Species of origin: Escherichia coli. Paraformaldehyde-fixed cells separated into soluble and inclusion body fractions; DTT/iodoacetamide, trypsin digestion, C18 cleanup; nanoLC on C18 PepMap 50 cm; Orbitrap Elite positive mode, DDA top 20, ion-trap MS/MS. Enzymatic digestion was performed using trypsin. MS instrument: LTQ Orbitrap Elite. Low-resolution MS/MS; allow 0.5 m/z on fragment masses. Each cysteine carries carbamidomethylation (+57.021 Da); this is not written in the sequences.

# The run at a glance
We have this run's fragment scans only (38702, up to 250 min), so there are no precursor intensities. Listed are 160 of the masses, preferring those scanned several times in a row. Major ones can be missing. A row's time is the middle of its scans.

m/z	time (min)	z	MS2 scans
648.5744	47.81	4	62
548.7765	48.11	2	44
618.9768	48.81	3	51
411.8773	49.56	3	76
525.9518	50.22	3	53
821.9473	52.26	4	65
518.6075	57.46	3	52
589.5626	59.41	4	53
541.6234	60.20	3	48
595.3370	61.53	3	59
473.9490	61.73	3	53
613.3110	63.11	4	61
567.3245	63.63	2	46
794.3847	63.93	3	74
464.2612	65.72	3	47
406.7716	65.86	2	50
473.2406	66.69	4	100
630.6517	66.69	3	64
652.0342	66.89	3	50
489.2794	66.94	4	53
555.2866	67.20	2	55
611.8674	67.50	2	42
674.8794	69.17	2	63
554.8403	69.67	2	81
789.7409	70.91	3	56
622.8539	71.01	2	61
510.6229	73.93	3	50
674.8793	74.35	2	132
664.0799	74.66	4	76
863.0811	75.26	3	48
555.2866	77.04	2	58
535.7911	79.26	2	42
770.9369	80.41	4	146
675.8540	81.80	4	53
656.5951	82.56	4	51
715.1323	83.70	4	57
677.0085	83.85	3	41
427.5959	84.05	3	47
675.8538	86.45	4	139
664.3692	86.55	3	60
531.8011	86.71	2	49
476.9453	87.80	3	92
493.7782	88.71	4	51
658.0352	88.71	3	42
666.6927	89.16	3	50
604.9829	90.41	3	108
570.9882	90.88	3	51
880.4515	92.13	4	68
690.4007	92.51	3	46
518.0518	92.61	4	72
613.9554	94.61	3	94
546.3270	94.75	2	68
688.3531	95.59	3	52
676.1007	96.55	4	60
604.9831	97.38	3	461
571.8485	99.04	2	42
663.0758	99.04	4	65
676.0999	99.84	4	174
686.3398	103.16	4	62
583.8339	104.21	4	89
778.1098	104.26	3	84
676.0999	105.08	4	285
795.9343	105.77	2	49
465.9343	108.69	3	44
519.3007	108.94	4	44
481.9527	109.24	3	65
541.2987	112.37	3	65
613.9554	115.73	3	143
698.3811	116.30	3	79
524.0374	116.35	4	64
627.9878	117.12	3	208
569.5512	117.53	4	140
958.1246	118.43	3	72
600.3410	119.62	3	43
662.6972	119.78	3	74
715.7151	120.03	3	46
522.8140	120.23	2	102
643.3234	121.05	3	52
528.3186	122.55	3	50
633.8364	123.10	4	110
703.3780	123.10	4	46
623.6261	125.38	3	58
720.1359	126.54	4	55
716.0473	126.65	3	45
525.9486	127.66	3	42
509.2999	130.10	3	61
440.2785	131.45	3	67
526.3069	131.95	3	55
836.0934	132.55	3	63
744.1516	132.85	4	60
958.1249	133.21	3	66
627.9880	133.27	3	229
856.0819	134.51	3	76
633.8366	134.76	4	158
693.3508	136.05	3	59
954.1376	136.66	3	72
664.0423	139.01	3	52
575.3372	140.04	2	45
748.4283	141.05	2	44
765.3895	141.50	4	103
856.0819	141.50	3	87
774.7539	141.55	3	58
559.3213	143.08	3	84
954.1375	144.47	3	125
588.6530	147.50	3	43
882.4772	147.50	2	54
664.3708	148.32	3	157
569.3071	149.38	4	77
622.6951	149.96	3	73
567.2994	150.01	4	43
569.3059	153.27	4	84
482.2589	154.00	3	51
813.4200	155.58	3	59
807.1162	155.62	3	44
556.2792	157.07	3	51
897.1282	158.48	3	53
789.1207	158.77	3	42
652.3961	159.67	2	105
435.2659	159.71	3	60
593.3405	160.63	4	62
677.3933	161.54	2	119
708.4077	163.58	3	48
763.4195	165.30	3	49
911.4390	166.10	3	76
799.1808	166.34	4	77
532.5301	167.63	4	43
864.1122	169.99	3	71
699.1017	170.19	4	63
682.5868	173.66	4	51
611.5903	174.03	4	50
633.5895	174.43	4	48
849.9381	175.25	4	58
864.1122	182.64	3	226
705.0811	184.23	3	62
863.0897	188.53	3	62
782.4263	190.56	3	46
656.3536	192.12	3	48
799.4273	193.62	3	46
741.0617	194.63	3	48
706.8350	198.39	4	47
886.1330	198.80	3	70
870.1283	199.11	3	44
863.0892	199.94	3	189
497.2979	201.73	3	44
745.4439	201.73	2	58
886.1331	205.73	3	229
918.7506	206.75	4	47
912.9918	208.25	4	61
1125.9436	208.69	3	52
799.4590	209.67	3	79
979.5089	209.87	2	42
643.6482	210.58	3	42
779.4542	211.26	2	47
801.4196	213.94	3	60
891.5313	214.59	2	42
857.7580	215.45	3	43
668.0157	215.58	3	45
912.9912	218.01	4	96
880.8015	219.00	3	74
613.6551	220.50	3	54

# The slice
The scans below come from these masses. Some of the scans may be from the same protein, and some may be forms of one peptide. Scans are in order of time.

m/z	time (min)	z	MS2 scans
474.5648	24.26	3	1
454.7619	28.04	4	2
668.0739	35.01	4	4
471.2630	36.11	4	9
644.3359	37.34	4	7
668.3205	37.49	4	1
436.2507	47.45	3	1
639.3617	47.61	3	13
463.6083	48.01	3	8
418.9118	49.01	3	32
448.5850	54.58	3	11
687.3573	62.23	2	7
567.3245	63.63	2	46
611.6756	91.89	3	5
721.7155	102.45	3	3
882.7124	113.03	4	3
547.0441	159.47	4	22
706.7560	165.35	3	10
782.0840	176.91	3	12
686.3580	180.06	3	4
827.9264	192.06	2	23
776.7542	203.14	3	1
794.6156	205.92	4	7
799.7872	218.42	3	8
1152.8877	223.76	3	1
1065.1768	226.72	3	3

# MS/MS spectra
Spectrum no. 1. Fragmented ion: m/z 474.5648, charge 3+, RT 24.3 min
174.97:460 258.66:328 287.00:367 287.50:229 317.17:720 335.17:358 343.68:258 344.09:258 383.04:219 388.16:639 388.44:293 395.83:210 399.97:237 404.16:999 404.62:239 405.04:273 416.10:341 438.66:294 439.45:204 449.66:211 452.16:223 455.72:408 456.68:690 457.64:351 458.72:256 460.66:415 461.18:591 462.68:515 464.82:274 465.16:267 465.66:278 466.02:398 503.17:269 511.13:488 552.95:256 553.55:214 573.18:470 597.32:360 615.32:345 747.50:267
Candidate peptides:
  AGGGSATLSM[Oxidation]GQAAAR 0.99
Peak assignments: [(174.97, "y1"), (258.66, "y5++"), (317.17, "y3"), (383.04, "b6-H2O"), (388.16, "y4"), (404.16, "y8++"), (461.18, "y9++"), (511.13, "y10++"), (553.55, "b13++"), (573.18, "y6"), (615.32, "b8")]

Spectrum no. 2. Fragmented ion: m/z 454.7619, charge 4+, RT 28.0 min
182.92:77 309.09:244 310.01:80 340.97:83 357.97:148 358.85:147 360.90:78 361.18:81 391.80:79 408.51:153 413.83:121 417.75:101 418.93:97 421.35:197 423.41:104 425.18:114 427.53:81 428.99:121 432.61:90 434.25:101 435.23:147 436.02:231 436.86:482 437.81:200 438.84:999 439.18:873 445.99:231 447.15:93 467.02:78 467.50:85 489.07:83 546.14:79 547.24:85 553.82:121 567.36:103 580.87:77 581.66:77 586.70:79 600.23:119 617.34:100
Candidate peptides:
  NREM[Oxidation]PVKVTKPVFVR 0.99
Peak assignments: [(391.80, "y10+++"), (421.35, "y3"), (547.24, "b4"), (617.34, "y5")]

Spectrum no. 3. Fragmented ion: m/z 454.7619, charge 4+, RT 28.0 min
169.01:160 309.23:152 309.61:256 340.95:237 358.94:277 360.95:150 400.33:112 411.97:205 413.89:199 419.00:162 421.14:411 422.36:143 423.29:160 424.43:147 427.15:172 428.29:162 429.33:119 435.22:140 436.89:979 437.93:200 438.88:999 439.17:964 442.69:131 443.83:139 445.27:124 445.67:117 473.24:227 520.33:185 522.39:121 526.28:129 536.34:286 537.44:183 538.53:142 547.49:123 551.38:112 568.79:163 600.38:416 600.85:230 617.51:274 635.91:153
Candidate peptides:
  NREM[Oxidation]PVKVTKPVFVR 0.99
Peak assignments: [(400.33, "b3"), (421.14, "y3"), (473.24, "y8++ or y12+++"), (520.33, "y4"), (536.34, "b9++"), (600.38, "b10++"), (617.51, "y5")]

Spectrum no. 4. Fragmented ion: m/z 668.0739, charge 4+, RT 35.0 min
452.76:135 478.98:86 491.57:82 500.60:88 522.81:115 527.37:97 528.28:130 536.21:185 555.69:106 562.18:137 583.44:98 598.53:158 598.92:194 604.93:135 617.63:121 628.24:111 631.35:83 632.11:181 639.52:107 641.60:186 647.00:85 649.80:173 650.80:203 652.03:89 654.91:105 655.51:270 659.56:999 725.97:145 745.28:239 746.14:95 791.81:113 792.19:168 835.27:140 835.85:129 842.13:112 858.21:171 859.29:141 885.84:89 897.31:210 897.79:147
Candidate peptides:
  EGHKGSM[Oxidation]ASVAFHLNTQLNNGESPK 0.90
Peak assignments: [(631.35, "y6"), (745.28, "y7"), (746.14, "y7 13C"), (792.19, "b15++")]

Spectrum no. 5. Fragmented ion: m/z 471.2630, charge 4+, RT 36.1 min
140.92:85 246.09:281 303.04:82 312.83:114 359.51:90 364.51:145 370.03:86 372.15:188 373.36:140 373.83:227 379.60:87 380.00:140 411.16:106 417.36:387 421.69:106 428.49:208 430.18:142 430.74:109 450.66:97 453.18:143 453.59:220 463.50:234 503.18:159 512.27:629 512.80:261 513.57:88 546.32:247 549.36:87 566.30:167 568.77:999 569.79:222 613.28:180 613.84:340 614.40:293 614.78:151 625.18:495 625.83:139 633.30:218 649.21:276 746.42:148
Candidate peptides:
  ERFTVLISPHVNKDAR 0.90
Peak assignments: [(246.09, "y2"), (373.83, "b6++ or y10-H2O+++"), (417.36, "y11+++"), (430.18, "b7++"), (512.27, "y9++"), (568.77, "y10++"), (625.18, "y11++"), (633.30, "b5"), (746.42, "b6")]

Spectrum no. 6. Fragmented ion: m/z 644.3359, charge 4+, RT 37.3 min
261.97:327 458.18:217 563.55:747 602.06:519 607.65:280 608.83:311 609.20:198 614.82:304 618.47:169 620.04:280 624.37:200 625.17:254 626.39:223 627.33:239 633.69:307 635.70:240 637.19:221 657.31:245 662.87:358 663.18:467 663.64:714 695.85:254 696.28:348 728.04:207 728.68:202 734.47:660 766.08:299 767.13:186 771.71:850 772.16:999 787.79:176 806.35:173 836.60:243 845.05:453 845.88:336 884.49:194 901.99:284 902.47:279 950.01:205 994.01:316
Candidate peptides:
  NM[Oxidation]INVALNN[Deamidated]GTLQHPVKGVHTGSR 0.50
  NM[Oxidation]INVALNNGTLQ[Deamidated]HPVKGVHTGSR 0.10
  anything else 0.40
The doubt is over which residue is modified.
Peak assignments, assuming the first: [(261.97, "y2 or b2"), (563.55, "y16+++"), (637.19, "b12++"), (663.18, "y19+++"), (696.28, "y20+++ or y7-NH3"), (771.71, "b22+++ or y22+++"), (772.16, "b7"), (787.79, "y15++"), (845.05, "y16++"), (901.99, "y17++"), (994.01, "y19++")]

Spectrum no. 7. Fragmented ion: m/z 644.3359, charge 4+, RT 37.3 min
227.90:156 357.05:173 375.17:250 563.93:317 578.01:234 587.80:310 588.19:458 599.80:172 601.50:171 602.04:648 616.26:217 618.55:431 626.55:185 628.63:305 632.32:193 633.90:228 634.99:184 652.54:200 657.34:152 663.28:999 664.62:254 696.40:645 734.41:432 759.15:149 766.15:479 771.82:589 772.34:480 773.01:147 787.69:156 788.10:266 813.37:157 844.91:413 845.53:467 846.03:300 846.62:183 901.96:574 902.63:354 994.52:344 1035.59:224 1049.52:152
Candidate peptides:
  NM[Oxidation]INVALNN[Deamidated]GTLQHPVKGVHTGSR 0.60
  NM[Oxidation]INVALNNGTLQ[Deamidated]HPVKGVHTGSR 0.25
  anything else 0.15
The doubt is over which residue is modified.
Peak assignments, assuming the first: [(357.05, "b3-H2O or y7++"), (375.17, "b3"), (563.93, "y16+++"), (587.80, "y11++"), (588.19, "b5"), (663.28, "y19+++"), (734.41, "y21+++"), (759.15, "y14++"), (771.82, "y22+++ or b22+++"), (772.34, "b7"), (787.69, "y15++"), (844.91, "y16++"), (901.96, "y17++"), (994.52, "y19++")]

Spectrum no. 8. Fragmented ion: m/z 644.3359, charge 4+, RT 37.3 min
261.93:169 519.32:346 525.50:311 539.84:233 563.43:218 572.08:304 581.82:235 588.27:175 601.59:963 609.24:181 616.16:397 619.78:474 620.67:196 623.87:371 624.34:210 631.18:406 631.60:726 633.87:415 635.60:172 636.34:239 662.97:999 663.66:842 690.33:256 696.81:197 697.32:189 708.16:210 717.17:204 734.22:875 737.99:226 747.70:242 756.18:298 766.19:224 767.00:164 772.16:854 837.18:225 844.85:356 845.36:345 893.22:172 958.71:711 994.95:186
Candidate peptides:
  NM[Oxidation]INVALNN[Deamidated]GTLQHPVKGVHTGSR 0.60
  NM[Oxidation]INVALN[Deamidated]NGTLQHPVKGVHTGSR 0.05
  anything else 0.35
The doubt is over which residue is modified.
Peak assignments, assuming the first: [(261.93, "b2 or y2"), (525.50, "y15+++"), (588.27, "b5"), (734.22, "y21+++"), (844.85, "y16++"), (958.71, "y18++")]

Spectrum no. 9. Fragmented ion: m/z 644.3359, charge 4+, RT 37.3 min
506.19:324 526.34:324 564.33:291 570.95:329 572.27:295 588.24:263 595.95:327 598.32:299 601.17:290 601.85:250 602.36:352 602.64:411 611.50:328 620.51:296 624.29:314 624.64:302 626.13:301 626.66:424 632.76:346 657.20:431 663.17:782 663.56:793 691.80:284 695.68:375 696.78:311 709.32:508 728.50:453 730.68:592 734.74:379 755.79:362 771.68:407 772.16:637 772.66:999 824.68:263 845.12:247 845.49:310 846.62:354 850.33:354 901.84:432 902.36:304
Candidate peptides: unassigned

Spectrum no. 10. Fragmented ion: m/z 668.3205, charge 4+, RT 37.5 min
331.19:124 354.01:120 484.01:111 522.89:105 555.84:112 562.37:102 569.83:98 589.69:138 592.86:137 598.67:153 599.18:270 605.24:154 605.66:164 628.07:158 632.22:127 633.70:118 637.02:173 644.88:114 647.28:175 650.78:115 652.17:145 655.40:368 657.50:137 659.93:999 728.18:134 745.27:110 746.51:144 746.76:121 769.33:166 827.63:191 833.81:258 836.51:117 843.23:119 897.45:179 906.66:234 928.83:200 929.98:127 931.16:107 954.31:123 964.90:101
Candidate peptides:
  EGHKGSM[Oxidation]ASVAFHLNTQLNN[Deamidated]GESPK 0.50
  EGHKGSM[Oxidation]ASVAFHLN[Deamidated]TQLNNGESPK 0.05
  anything else 0.45
The doubt is over which residue is modified.
Peak assignments, assuming the first: [(331.19, "y3"), (632.22, "y6"), (746.51, "y7"), (906.66, "b17++"), (928.83, "y17++")]

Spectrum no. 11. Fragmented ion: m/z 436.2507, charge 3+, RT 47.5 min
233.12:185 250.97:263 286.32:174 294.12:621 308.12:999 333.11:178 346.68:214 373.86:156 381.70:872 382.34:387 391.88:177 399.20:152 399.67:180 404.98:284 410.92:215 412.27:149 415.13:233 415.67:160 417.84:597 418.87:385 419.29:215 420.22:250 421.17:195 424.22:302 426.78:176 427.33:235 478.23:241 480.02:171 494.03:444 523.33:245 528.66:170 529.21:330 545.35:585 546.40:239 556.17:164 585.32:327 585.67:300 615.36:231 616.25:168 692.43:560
Candidate peptides:
  HINLHFIVTGR 0.99
Peak assignments: [(233.12, "b2-H2O"), (308.12, "b5++"), (333.11, "y3"), (346.68, "y6++"), (381.70, "b6++"), (478.23, "b4"), (545.35, "y5"), (546.40, "y5 13C"), (585.32, "y10++"), (615.36, "b5"), (692.43, "y6")]

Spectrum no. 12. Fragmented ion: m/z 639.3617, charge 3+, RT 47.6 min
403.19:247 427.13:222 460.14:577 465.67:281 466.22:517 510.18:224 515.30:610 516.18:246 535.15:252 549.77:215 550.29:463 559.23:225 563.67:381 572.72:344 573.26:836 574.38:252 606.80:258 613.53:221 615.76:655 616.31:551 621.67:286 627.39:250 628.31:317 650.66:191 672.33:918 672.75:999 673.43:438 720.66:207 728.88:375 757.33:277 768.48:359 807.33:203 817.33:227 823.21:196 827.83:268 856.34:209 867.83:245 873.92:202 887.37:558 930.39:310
Candidate peptides:
  AVTAHHTVLVSNIIGVER 0.99
Peak assignments: [(403.19, "y3"), (460.14, "y4"), (466.22, "b9++"), (515.30, "b10++"), (550.29, "y10++"), (559.23, "b11++"), (573.26, "y5"), (574.38, "y5 13C"), (606.80, "b12-H2O++"), (616.31, "b12++"), (650.66, "y12++"), (672.75, "b13++"), (728.88, "b14++"), (757.33, "b15++"), (807.33, "b16++"), (817.33, "b8"), (823.21, "y15++"), (873.92, "y16++"), (887.37, "y8"), (930.39, "b9")]

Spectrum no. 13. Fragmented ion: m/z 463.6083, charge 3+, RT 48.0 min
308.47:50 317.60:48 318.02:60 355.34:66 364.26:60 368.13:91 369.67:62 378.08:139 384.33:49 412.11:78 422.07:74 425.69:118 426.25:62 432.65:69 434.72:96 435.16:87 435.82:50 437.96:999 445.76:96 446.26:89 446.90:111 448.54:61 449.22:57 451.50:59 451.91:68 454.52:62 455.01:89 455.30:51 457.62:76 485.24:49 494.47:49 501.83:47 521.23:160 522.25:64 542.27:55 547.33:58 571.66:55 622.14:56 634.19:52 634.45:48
Candidate peptides:
  VRGLDITITTTAK 0.99
Peak assignments: [(368.13, "y7++"), (378.08, "b7++"), (426.25, "b4"), (434.72, "b8++"), (521.23, "y5"), (522.25, "y5 13C"), (634.45, "y6")]

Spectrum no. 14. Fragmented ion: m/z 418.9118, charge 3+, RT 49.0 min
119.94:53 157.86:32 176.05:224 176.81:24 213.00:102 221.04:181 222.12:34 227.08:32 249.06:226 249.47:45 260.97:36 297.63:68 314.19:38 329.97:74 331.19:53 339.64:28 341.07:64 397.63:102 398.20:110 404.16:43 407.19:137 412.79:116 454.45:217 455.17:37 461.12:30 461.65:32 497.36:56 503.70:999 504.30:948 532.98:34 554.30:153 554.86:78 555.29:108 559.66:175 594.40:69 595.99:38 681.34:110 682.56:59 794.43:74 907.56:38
Candidate peptides:
  FTVLISPHVNK 0.99
Peak assignments: [(221.04, "a2"), (249.06, "b2"), (297.63, "y5++"), (341.07, "y6++"), (398.20, "y7++"), (454.45, "y8++"), (461.12, "b4"), (497.36, "y4"), (503.70, "y9++"), (554.30, "y10++"), (594.40, "y5"), (681.34, "y6"), (794.43, "y7"), (907.56, "y8")]

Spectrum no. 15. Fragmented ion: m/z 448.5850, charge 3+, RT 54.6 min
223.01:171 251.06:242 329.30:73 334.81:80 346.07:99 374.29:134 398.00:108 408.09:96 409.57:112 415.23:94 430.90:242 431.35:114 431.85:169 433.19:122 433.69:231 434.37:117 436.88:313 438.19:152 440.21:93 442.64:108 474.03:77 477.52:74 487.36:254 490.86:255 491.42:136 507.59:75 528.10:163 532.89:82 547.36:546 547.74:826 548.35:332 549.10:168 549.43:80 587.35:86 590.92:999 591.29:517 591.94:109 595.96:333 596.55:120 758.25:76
Candidate peptides:
  YSLYCAVIVKK 0.99
Peak assignments: [(223.01, "a2"), (251.06, "b2"), (329.30, "y6++"), (374.29, "y3"), (409.57, "y7++"), (442.64, "p-H2O+++"), (487.36, "y4"), (490.86, "y8++"), (547.74, "y9++"), (590.92, "y10++"), (758.25, "b6")]

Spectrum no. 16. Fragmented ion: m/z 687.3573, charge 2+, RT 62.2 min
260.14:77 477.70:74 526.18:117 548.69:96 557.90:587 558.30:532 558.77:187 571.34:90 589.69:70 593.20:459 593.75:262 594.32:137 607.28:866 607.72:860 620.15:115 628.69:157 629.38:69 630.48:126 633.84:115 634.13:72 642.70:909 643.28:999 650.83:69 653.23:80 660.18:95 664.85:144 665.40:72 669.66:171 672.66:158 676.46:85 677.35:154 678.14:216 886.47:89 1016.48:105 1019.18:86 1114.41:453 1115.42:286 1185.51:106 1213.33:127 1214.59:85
Candidate peptides:
  AVNITHSYEVVAA 0.90
Peak assignments: [(260.14, "y3"), (557.90, "b10++"), (607.28, "b11++"), (642.70, "b12++ or y12-H2O++"), (678.14, "p-H2O++"), (886.47, "b8"), (1114.41, "b10"), (1115.42, "b10 13C"), (1185.51, "y11-H2O or a11")]

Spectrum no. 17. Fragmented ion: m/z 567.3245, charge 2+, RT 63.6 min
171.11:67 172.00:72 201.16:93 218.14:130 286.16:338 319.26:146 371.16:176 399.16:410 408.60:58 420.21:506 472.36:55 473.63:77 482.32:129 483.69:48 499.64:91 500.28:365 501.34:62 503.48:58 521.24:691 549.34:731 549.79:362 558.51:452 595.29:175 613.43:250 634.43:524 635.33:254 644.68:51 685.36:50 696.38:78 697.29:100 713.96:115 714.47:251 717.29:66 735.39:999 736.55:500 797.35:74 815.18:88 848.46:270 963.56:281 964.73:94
Against scan 13, the neutral mass is about 255.17 Da lighter. The peaks in common include scan 13's y5 and y6. Moved by the same mass: scan 13's b4 to 171.11 (b2 here).
Candidate peptides:
  GLDITITTTAK 0.99
Peak assignments: [(171.11, "b2"), (201.16, "y2-NH3"), (218.14, "y2"), (286.16, "b3"), (319.26, "y3"), (371.16, "a4"), (399.16, "b4"), (420.21, "y4"), (472.36, "a5"), (482.32, "y9++ or b5-H2O"), (500.28, "b5"), (501.34, "b5 13C"), (521.24, "y5"), (558.51, "p-H2O++"), (595.29, "b6-H2O"), (613.43, "b6"), (634.43, "y6"), (635.33, "y6 13C"), (696.38, "b7-H2O"), (714.47, "b7"), (717.29, "y7-H2O"), (735.39, "y7"), (736.55, "y7 13C"), (797.35, "b8-H2O"), (848.46, "y8"), (963.56, "y9"), (964.73, "y9 13C")]

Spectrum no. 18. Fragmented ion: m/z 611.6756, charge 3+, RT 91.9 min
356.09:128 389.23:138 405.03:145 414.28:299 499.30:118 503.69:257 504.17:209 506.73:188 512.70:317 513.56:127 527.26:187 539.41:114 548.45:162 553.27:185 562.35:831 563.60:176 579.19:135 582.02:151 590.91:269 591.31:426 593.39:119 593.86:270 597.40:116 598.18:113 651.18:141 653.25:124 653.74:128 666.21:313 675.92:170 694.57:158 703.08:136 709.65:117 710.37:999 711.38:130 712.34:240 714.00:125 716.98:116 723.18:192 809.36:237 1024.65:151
Candidate peptides:
  IKADVPTVSLVGYTNAGK 0.90
Peak assignments: [(389.23, "y4"), (499.30, "a5"), (512.70, "b10++"), (527.26, "b5"), (562.35, "b11++"), (582.02, "b12-H2O++"), (591.31, "b12++"), (653.25, "y6"), (653.74, "y13++"), (694.57, "y14-H2O++"), (710.37, "y7"), (711.38, "y7 13C"), (714.00, "b14-H2O++"), (723.18, "b14++"), (809.36, "y8"), (1024.65, "b10")]

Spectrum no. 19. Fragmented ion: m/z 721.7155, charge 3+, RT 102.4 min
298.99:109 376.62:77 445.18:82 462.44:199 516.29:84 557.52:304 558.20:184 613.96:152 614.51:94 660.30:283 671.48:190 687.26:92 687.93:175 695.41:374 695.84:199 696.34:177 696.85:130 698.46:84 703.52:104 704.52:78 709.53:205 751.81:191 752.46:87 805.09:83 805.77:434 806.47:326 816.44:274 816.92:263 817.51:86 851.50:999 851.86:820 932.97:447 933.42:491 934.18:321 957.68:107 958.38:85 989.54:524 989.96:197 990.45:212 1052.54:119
Candidate peptides:
  ANLYAQLYIRPNEQNLSR 0.99
Peak assignments: [(298.99, "b3"), (445.18, "b4-NH3"), (516.29, "b5-NH3"), (557.52, "y9++"), (613.96, "y10++"), (660.30, "y16+++"), (695.41, "y11++"), (709.53, "b12++"), (751.81, "y12++"), (851.50, "y14++"), (933.42, "y15++"), (957.68, "y8"), (989.54, "y16++")]

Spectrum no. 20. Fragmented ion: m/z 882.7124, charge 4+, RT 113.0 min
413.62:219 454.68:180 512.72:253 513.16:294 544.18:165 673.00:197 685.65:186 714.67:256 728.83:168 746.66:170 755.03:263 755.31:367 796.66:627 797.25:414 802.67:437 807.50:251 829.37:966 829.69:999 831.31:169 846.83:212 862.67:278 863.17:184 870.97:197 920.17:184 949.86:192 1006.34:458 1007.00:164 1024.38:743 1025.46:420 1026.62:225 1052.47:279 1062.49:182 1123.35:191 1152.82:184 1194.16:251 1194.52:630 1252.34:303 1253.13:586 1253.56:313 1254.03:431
Candidate peptides:
  AVTAHHTVLVSNIIGVERNEYTVPTAPAEDAPR 0.90
Peak assignments: [(413.62, "y8++"), (512.72, "y10++"), (714.67, "b20+++"), (728.83, "b14++"), (755.31, "y7"), (802.67, "b22+++"), (862.67, "b17-H2O++"), (1006.34, "b19++"), (1024.38, "y10"), (1025.46, "y10 13C"), (1123.35, "y11"), (1152.82, "b21++ or y32+++"), (1194.16, "b22-H2O++"), (1253.13, "b23++")]

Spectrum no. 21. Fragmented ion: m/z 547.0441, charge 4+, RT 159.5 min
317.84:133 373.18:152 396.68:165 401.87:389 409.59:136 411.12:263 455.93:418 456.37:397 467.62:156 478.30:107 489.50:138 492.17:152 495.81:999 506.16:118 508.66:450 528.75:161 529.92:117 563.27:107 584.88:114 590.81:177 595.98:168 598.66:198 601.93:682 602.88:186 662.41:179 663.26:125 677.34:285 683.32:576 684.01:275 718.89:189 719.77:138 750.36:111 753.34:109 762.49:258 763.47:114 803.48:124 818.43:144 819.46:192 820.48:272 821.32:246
Candidate peptides:
  GVDKYVSAYLVGDPLEFGKK 0.99
Peak assignments: [(401.87, "y11+++"), (455.93, "y12+++"), (495.81, "y9++"), (508.66, "y14+++"), (563.27, "b5"), (598.66, "b11++"), (601.93, "y11++"), (662.41, "b6"), (683.32, "y12++"), (718.89, "y13++"), (762.49, "y14++"), (818.43, "y7"), (820.48, "b8")]

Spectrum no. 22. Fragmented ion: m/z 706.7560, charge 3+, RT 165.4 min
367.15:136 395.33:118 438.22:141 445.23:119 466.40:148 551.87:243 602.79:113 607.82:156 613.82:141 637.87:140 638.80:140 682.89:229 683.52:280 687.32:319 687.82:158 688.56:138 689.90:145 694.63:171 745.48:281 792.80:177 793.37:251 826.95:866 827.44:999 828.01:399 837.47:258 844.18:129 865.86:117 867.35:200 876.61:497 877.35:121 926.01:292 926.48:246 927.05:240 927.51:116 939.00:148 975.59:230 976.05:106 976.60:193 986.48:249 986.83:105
Candidate peptides:
  APVVVPAGVDVKIN[Deamidated]GQVITIK 0.70
  APVVVPAGVDVKINGQ[Deamidated]VITIK 0.05
  anything else 0.25
The doubt is over which residue is modified.
Peak assignments, assuming the first: [(367.15, "b4"), (466.40, "b5"), (551.87, "y16+++"), (607.82, "y11++"), (683.52, "y6-H2O or y20+++"), (827.44, "y16++"), (876.61, "y17++"), (926.01, "y18++"), (975.59, "y19++"), (986.48, "y9 or b20++")]

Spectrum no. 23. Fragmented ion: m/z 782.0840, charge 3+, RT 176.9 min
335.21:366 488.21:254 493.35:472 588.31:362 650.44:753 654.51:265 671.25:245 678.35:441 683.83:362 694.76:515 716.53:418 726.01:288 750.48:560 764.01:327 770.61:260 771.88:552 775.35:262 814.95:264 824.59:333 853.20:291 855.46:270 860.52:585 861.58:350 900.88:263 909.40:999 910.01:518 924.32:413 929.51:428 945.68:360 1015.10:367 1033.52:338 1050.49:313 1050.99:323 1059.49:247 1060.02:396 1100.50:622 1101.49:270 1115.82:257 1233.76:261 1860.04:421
Candidate peptides:
  LIISTPDLNAIM[Oxidation]GESGGATLGAVK 0.90
Peak assignments: [(588.31, "y6"), (678.35, "b13++"), (716.53, "y8"), (814.95, "b16++"), (860.52, "y10"), (861.58, "y10 13C"), (909.40, "y19++"), (929.51, "b19++"), (1050.49, "b22++"), (1060.02, "y22++"), (1115.82, "y23++")]

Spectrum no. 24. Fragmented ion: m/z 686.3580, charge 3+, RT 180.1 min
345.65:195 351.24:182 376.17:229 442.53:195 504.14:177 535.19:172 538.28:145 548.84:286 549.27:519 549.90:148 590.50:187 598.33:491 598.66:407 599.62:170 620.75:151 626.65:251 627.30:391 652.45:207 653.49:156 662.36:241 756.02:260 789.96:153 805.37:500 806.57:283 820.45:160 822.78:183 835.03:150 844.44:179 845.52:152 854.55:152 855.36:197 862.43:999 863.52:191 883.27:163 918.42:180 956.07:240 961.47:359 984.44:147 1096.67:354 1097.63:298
Against scan 21, the neutral mass is about 128.10 Da lighter. Recurring here: that scan's b6, b8 and b11++. Shifted by that mass, divided by the ion's charge: that scan's y11++ to 538.28 (y10++ here).
Candidate peptides:
  GVDKYVSAYLVGDPLEFGK 0.99
Peak assignments: [(345.65, "y6++"), (351.24, "y3"), (538.28, "y10++"), (549.27, "b10++"), (598.33, "b11++"), (627.30, "b12++"), (662.36, "b6"), (805.37, "y7"), (820.45, "b8"), (844.44, "y8-H2O"), (862.43, "y8"), (863.52, "y8 13C"), (956.07, "b18++"), (961.47, "y9"), (1096.67, "b10"), (1097.63, "b10 13C")]

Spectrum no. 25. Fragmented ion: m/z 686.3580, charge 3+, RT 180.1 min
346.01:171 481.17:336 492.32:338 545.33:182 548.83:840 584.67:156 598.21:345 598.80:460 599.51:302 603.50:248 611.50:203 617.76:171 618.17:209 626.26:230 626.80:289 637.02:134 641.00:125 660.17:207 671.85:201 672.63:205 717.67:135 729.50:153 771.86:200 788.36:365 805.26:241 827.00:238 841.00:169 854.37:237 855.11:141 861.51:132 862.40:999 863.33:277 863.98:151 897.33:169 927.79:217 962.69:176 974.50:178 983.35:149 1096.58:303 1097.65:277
Same precursor as scan 24 and at about the same time. Recurring here: scan 24's b10, b10++, b11++, y7 and y8.
Candidate peptides:
  GVDKYVSAYLVGDPLEFGK 0.90
Peak assignments: [(481.17, "y9++"), (492.32, "b9++"), (545.33, "b5-H2O"), (548.83, "b10++"), (598.80, "b11++"), (617.76, "b12-H2O++"), (626.80, "b12++"), (788.36, "y7-NH3"), (805.26, "y7"), (854.37, "b16++"), (862.40, "y8"), (863.33, "y8 13C"), (927.79, "b17++"), (983.35, "b9"), (1096.58, "b10")]

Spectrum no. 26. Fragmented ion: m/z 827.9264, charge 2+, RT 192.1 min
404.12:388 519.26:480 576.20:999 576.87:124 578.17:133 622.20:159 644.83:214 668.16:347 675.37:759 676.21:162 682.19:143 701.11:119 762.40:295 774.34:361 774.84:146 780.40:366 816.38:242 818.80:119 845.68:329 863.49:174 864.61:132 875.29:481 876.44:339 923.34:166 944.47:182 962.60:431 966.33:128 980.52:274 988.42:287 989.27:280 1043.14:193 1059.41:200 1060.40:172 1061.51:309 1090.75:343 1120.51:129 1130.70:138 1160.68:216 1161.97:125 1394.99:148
Candidate peptides:
  IFSFTALTVVGDGN[Deamidated]GR 0.90
Peak assignments: [(404.12, "y4"), (519.26, "y5"), (576.20, "y6"), (578.17, "b5-H2O"), (675.37, "y7"), (676.21, "y7 13C"), (762.40, "b7-H2O"), (774.34, "y8"), (780.40, "b7"), (818.80, "p-H2O++"), (863.49, "b8-H2O"), (875.29, "y9"), (876.44, "y9 13C"), (962.60, "b9-H2O"), (980.52, "b9"), (988.42, "y10"), (1059.41, "y11"), (1061.51, "b10-H2O"), (1160.68, "y12")]

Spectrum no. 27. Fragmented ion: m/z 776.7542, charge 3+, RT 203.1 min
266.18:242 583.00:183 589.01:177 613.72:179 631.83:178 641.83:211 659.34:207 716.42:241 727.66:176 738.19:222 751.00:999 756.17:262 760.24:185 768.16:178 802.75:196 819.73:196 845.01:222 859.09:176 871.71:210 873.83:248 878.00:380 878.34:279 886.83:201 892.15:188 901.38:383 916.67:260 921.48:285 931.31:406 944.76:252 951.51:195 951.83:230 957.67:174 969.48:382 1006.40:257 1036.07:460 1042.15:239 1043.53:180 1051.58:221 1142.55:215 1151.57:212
Relative to scan 23, the neutral mass is about 15.99 Da lighter. The peaks in common include scan 23's y8. Shifted by that mass, divided by the ion's charge: that scan's b19++ to 921.48, b22++ to 1042.15, y19++ to 901.38, y22++ to 1051.58.
Candidate peptides:
  LIISTPDLNAIMGESGGATLGAVK 0.90
Peak assignments: [(641.83, "b12++"), (659.34, "y7"), (716.42, "y8"), (738.19, "y16++"), (901.38, "y19++"), (921.48, "b19++"), (951.83, "y20++"), (1006.40, "b21++"), (1042.15, "b22++"), (1051.58, "y22++"), (1151.57, "b11")]

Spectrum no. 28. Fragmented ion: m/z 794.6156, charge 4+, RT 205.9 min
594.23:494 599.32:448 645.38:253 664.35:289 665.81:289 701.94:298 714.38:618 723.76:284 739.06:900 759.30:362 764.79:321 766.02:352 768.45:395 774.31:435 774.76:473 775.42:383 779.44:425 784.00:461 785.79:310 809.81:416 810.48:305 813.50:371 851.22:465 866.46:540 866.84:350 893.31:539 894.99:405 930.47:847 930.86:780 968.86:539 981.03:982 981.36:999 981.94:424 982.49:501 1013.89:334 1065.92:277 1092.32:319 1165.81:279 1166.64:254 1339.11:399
Candidate peptides:
  DSHPMAVM[Oxidation]CGITGALAAFYHDSLDVNNPR 0.55
  DSHPM[Oxidation]AVMCGITGALAAFYHDSLDVNNPR 0.45
The doubt is over which residue is modified.
Peak assignments, assuming the first: [(599.32, "y5"), (714.38, "y6"), (779.44, "b15++"), (784.00, "b22+++"), (809.81, "y14++"), (813.50, "y22+++"), (866.46, "y15++"), (930.47, "y17++"), (981.36, "y18++"), (1065.92, "y20++"), (1165.81, "b22-H2O++")]

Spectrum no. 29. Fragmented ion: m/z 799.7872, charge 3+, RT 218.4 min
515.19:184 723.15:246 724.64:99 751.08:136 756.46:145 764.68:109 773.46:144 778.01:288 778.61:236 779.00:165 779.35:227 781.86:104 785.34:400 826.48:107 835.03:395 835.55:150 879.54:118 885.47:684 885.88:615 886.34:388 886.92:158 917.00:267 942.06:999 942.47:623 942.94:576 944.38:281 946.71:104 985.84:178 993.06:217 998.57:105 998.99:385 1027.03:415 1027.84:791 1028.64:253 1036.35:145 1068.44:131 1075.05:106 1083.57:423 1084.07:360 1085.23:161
Candidate peptides:
  ACIGIITNPVN[Deamidated]TTVAIAAEVLKK 0.70
  ACIGIITN[Deamidated]PVNTTVAIAAEVLKK 0.05
  anything else 0.25
The doubt is over which residue is modified.
Peak assignments, assuming the first: [(515.19, "b5"), (778.01, "y15++"), (835.03, "y16++"), (885.47, "y17++"), (942.06, "y18++"), (942.47, "y9"), (998.99, "y19++"), (1027.03, "y20++"), (1083.57, "y21++")]

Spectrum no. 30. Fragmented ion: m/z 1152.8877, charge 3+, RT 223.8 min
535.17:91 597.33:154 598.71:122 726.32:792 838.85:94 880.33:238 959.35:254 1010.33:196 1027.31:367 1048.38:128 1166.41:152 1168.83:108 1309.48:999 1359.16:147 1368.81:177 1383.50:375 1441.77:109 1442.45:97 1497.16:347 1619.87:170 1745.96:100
Candidate peptides:
  YANWPTFPQLWVDGELVGGCDIVIEMYQR 0.90
Peak assignments: [(535.17, "b4"), (597.33, "y4"), (726.32, "y5"), (838.85, "b14++"), (880.33, "b7"), (959.35, "b8-H2O or b16++"), (1027.31, "y18++"), (1166.41, "y9"), (1309.48, "b23++"), (1383.50, "y11")]

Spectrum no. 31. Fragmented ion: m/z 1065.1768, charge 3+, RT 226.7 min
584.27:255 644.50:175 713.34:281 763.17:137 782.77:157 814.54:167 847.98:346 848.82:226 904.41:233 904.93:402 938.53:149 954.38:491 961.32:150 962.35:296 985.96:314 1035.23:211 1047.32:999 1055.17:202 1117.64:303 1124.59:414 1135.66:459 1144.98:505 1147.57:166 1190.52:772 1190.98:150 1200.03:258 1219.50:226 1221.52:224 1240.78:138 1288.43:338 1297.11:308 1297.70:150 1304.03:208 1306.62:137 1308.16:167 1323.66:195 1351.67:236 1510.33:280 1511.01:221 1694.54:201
Candidate peptides:
  ALYSGM[Oxidation]LN[Deamidated]ASGGVIDDLIVYYFTEDFFR 0.80
  anything else 0.20
Peak assignments: [(584.27, "y4"), (644.50, "y9++"), (713.34, "y5"), (814.54, "y6"), (847.98, "b17++"), (904.93, "b18++"), (938.53, "b9"), (954.38, "b19++"), (961.32, "y7"), (1124.59, "y8"), (1190.52, "b22++"), (1221.52, "y21++ or b13-NH3"), (1351.67, "b14 or y23++"), (1510.33, "b27++")]

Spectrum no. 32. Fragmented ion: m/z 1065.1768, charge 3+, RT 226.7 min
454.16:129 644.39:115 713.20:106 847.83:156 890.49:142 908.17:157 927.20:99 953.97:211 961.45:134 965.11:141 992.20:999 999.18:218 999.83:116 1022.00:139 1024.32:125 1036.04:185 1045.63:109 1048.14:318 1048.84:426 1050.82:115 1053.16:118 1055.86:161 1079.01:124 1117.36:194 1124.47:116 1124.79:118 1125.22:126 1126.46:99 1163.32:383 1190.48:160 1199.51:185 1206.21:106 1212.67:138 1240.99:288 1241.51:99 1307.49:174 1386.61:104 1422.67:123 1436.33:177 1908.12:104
Candidate peptides:
  ALYSGM[Oxidation]LN[Deamidated]ASGGVIDDLIVYYFTEDFFR 0.40
  anything else 0.60
Peak assignments: [(644.39, "y9++"), (713.20, "y5"), (847.83, "b17++"), (953.97, "b19++"), (961.45, "y7"), (1117.36, "b21++"), (1124.47, "y8"), (1190.48, "b22++"), (1212.67, "y21-H2O++"), (1240.99, "b23++"), (1386.61, "y10")]

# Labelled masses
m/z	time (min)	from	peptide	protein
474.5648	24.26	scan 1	AGGGSATLSM[Oxidation]GQAAAR	mdh
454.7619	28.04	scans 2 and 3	NREM[Oxidation]PVKVTKPVFVR	gcvT
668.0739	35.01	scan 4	EGHKGSM[Oxidation]ASVAFHLNTQLNNGESPK	hldD
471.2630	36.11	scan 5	ERFTVLISPHVNKDAR	rpsJ
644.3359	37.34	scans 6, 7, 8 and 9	NM[Oxidation]INVALNN[Deamidated]GTLQHPVKGVHTGSR (uncertain)	rpsE, if the peptide is right
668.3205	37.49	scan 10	EGHKGSM[Oxidation]ASVAFHLNTQLNN[Deamidated]GESPK (only a guess)	hldD, if the peptide is right
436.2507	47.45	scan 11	HINLHFIVTGR	yhfA
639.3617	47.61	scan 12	AVTAHHTVLVSNIIGVER	speA
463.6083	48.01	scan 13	VRGLDITITTTAK	rplE
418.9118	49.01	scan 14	FTVLISPHVNK	rpsJ
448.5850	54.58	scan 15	YSLYCAVIVKK	dapD
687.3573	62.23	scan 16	AVNITHSYEVVAA	yhfA
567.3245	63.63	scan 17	GLDITITTTAK	rplE
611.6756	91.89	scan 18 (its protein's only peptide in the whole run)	IKADVPTVSLVGYTNAGK	hflX (rests on one peptide)
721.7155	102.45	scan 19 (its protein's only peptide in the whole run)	ANLYAQLYIRPNEQNLSR	yahJ (rests on one peptide)
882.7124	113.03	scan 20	AVTAHHTVLVSNIIGVERNEYTVPTAPAEDAPR	speA
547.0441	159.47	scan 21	GVDKYVSAYLVGDPLEFGKK	yphF
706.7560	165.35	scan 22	APVVVPAGVDVKIN[Deamidated]GQVITIK (uncertain)	rplF, if the peptide is right
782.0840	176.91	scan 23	LIISTPDLNAIM[Oxidation]GESGGATLGAVK	yphF
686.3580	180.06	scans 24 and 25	GVDKYVSAYLVGDPLEFGK	yphF
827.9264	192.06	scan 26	IFSFTALTVVGDGN[Deamidated]GR	rpsE
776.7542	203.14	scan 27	LIISTPDLNAIMGESGGATLGAVK	yphF
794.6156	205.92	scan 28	DSHPMAVM[Oxidation]CGITGALAAFYHDSLDVNNPR (site uncertain)	gltA
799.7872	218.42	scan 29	ACIGIITNPVN[Deamidated]TTVAIAAEVLKK (uncertain)	mdh, if the peptide is right
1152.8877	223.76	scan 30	YANWPTFPQLWVDGELVGGCDIVIEMYQR	grxD
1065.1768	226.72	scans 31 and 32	ALYSGM[Oxidation]LN[Deamidated]ASGGVIDDLIVYYFTEDFFR (uncertain)	gcvT, if the peptide is right

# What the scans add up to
- Scans 5 and 14: 2 peptides of Small ribosomal subunit protein uS10 (rpsJ, P0A7R7). These scans cover residues 47-62 of its 103 residues.
- Scans 7 and 26: 2 peptides of Small ribosomal subunit protein uS5 (rpsE, P0A7W3). These scans cover residues 30-45 and 70-93 of its 167 residues. Scans 6 and 8 may belong here too.
- Scans 11 and 16: 2 peptides of Protein YhfA (yhfA, P0ADX3). These scans cover residues 84-94 and 122-134 of its 134 residues.
- Scans 12 and 20: 2 peptides of Biosynthetic arginine decarboxylase (speA, Q8XCX9). These scans cover residues 364-396 of its 658 residues.
- Scans 13 and 17: 2 peptides of Large ribosomal subunit protein uL5 (rplE, P62401). These scans cover residues 149-161 of its 179 residues.
- Scans 21, 23, 24, 25 and 27: 3 peptides of ABC transporter periplasmic-binding protein YphF (yphF, P77269). These scans cover residues 126-145 and 214-237 of its 327 residues.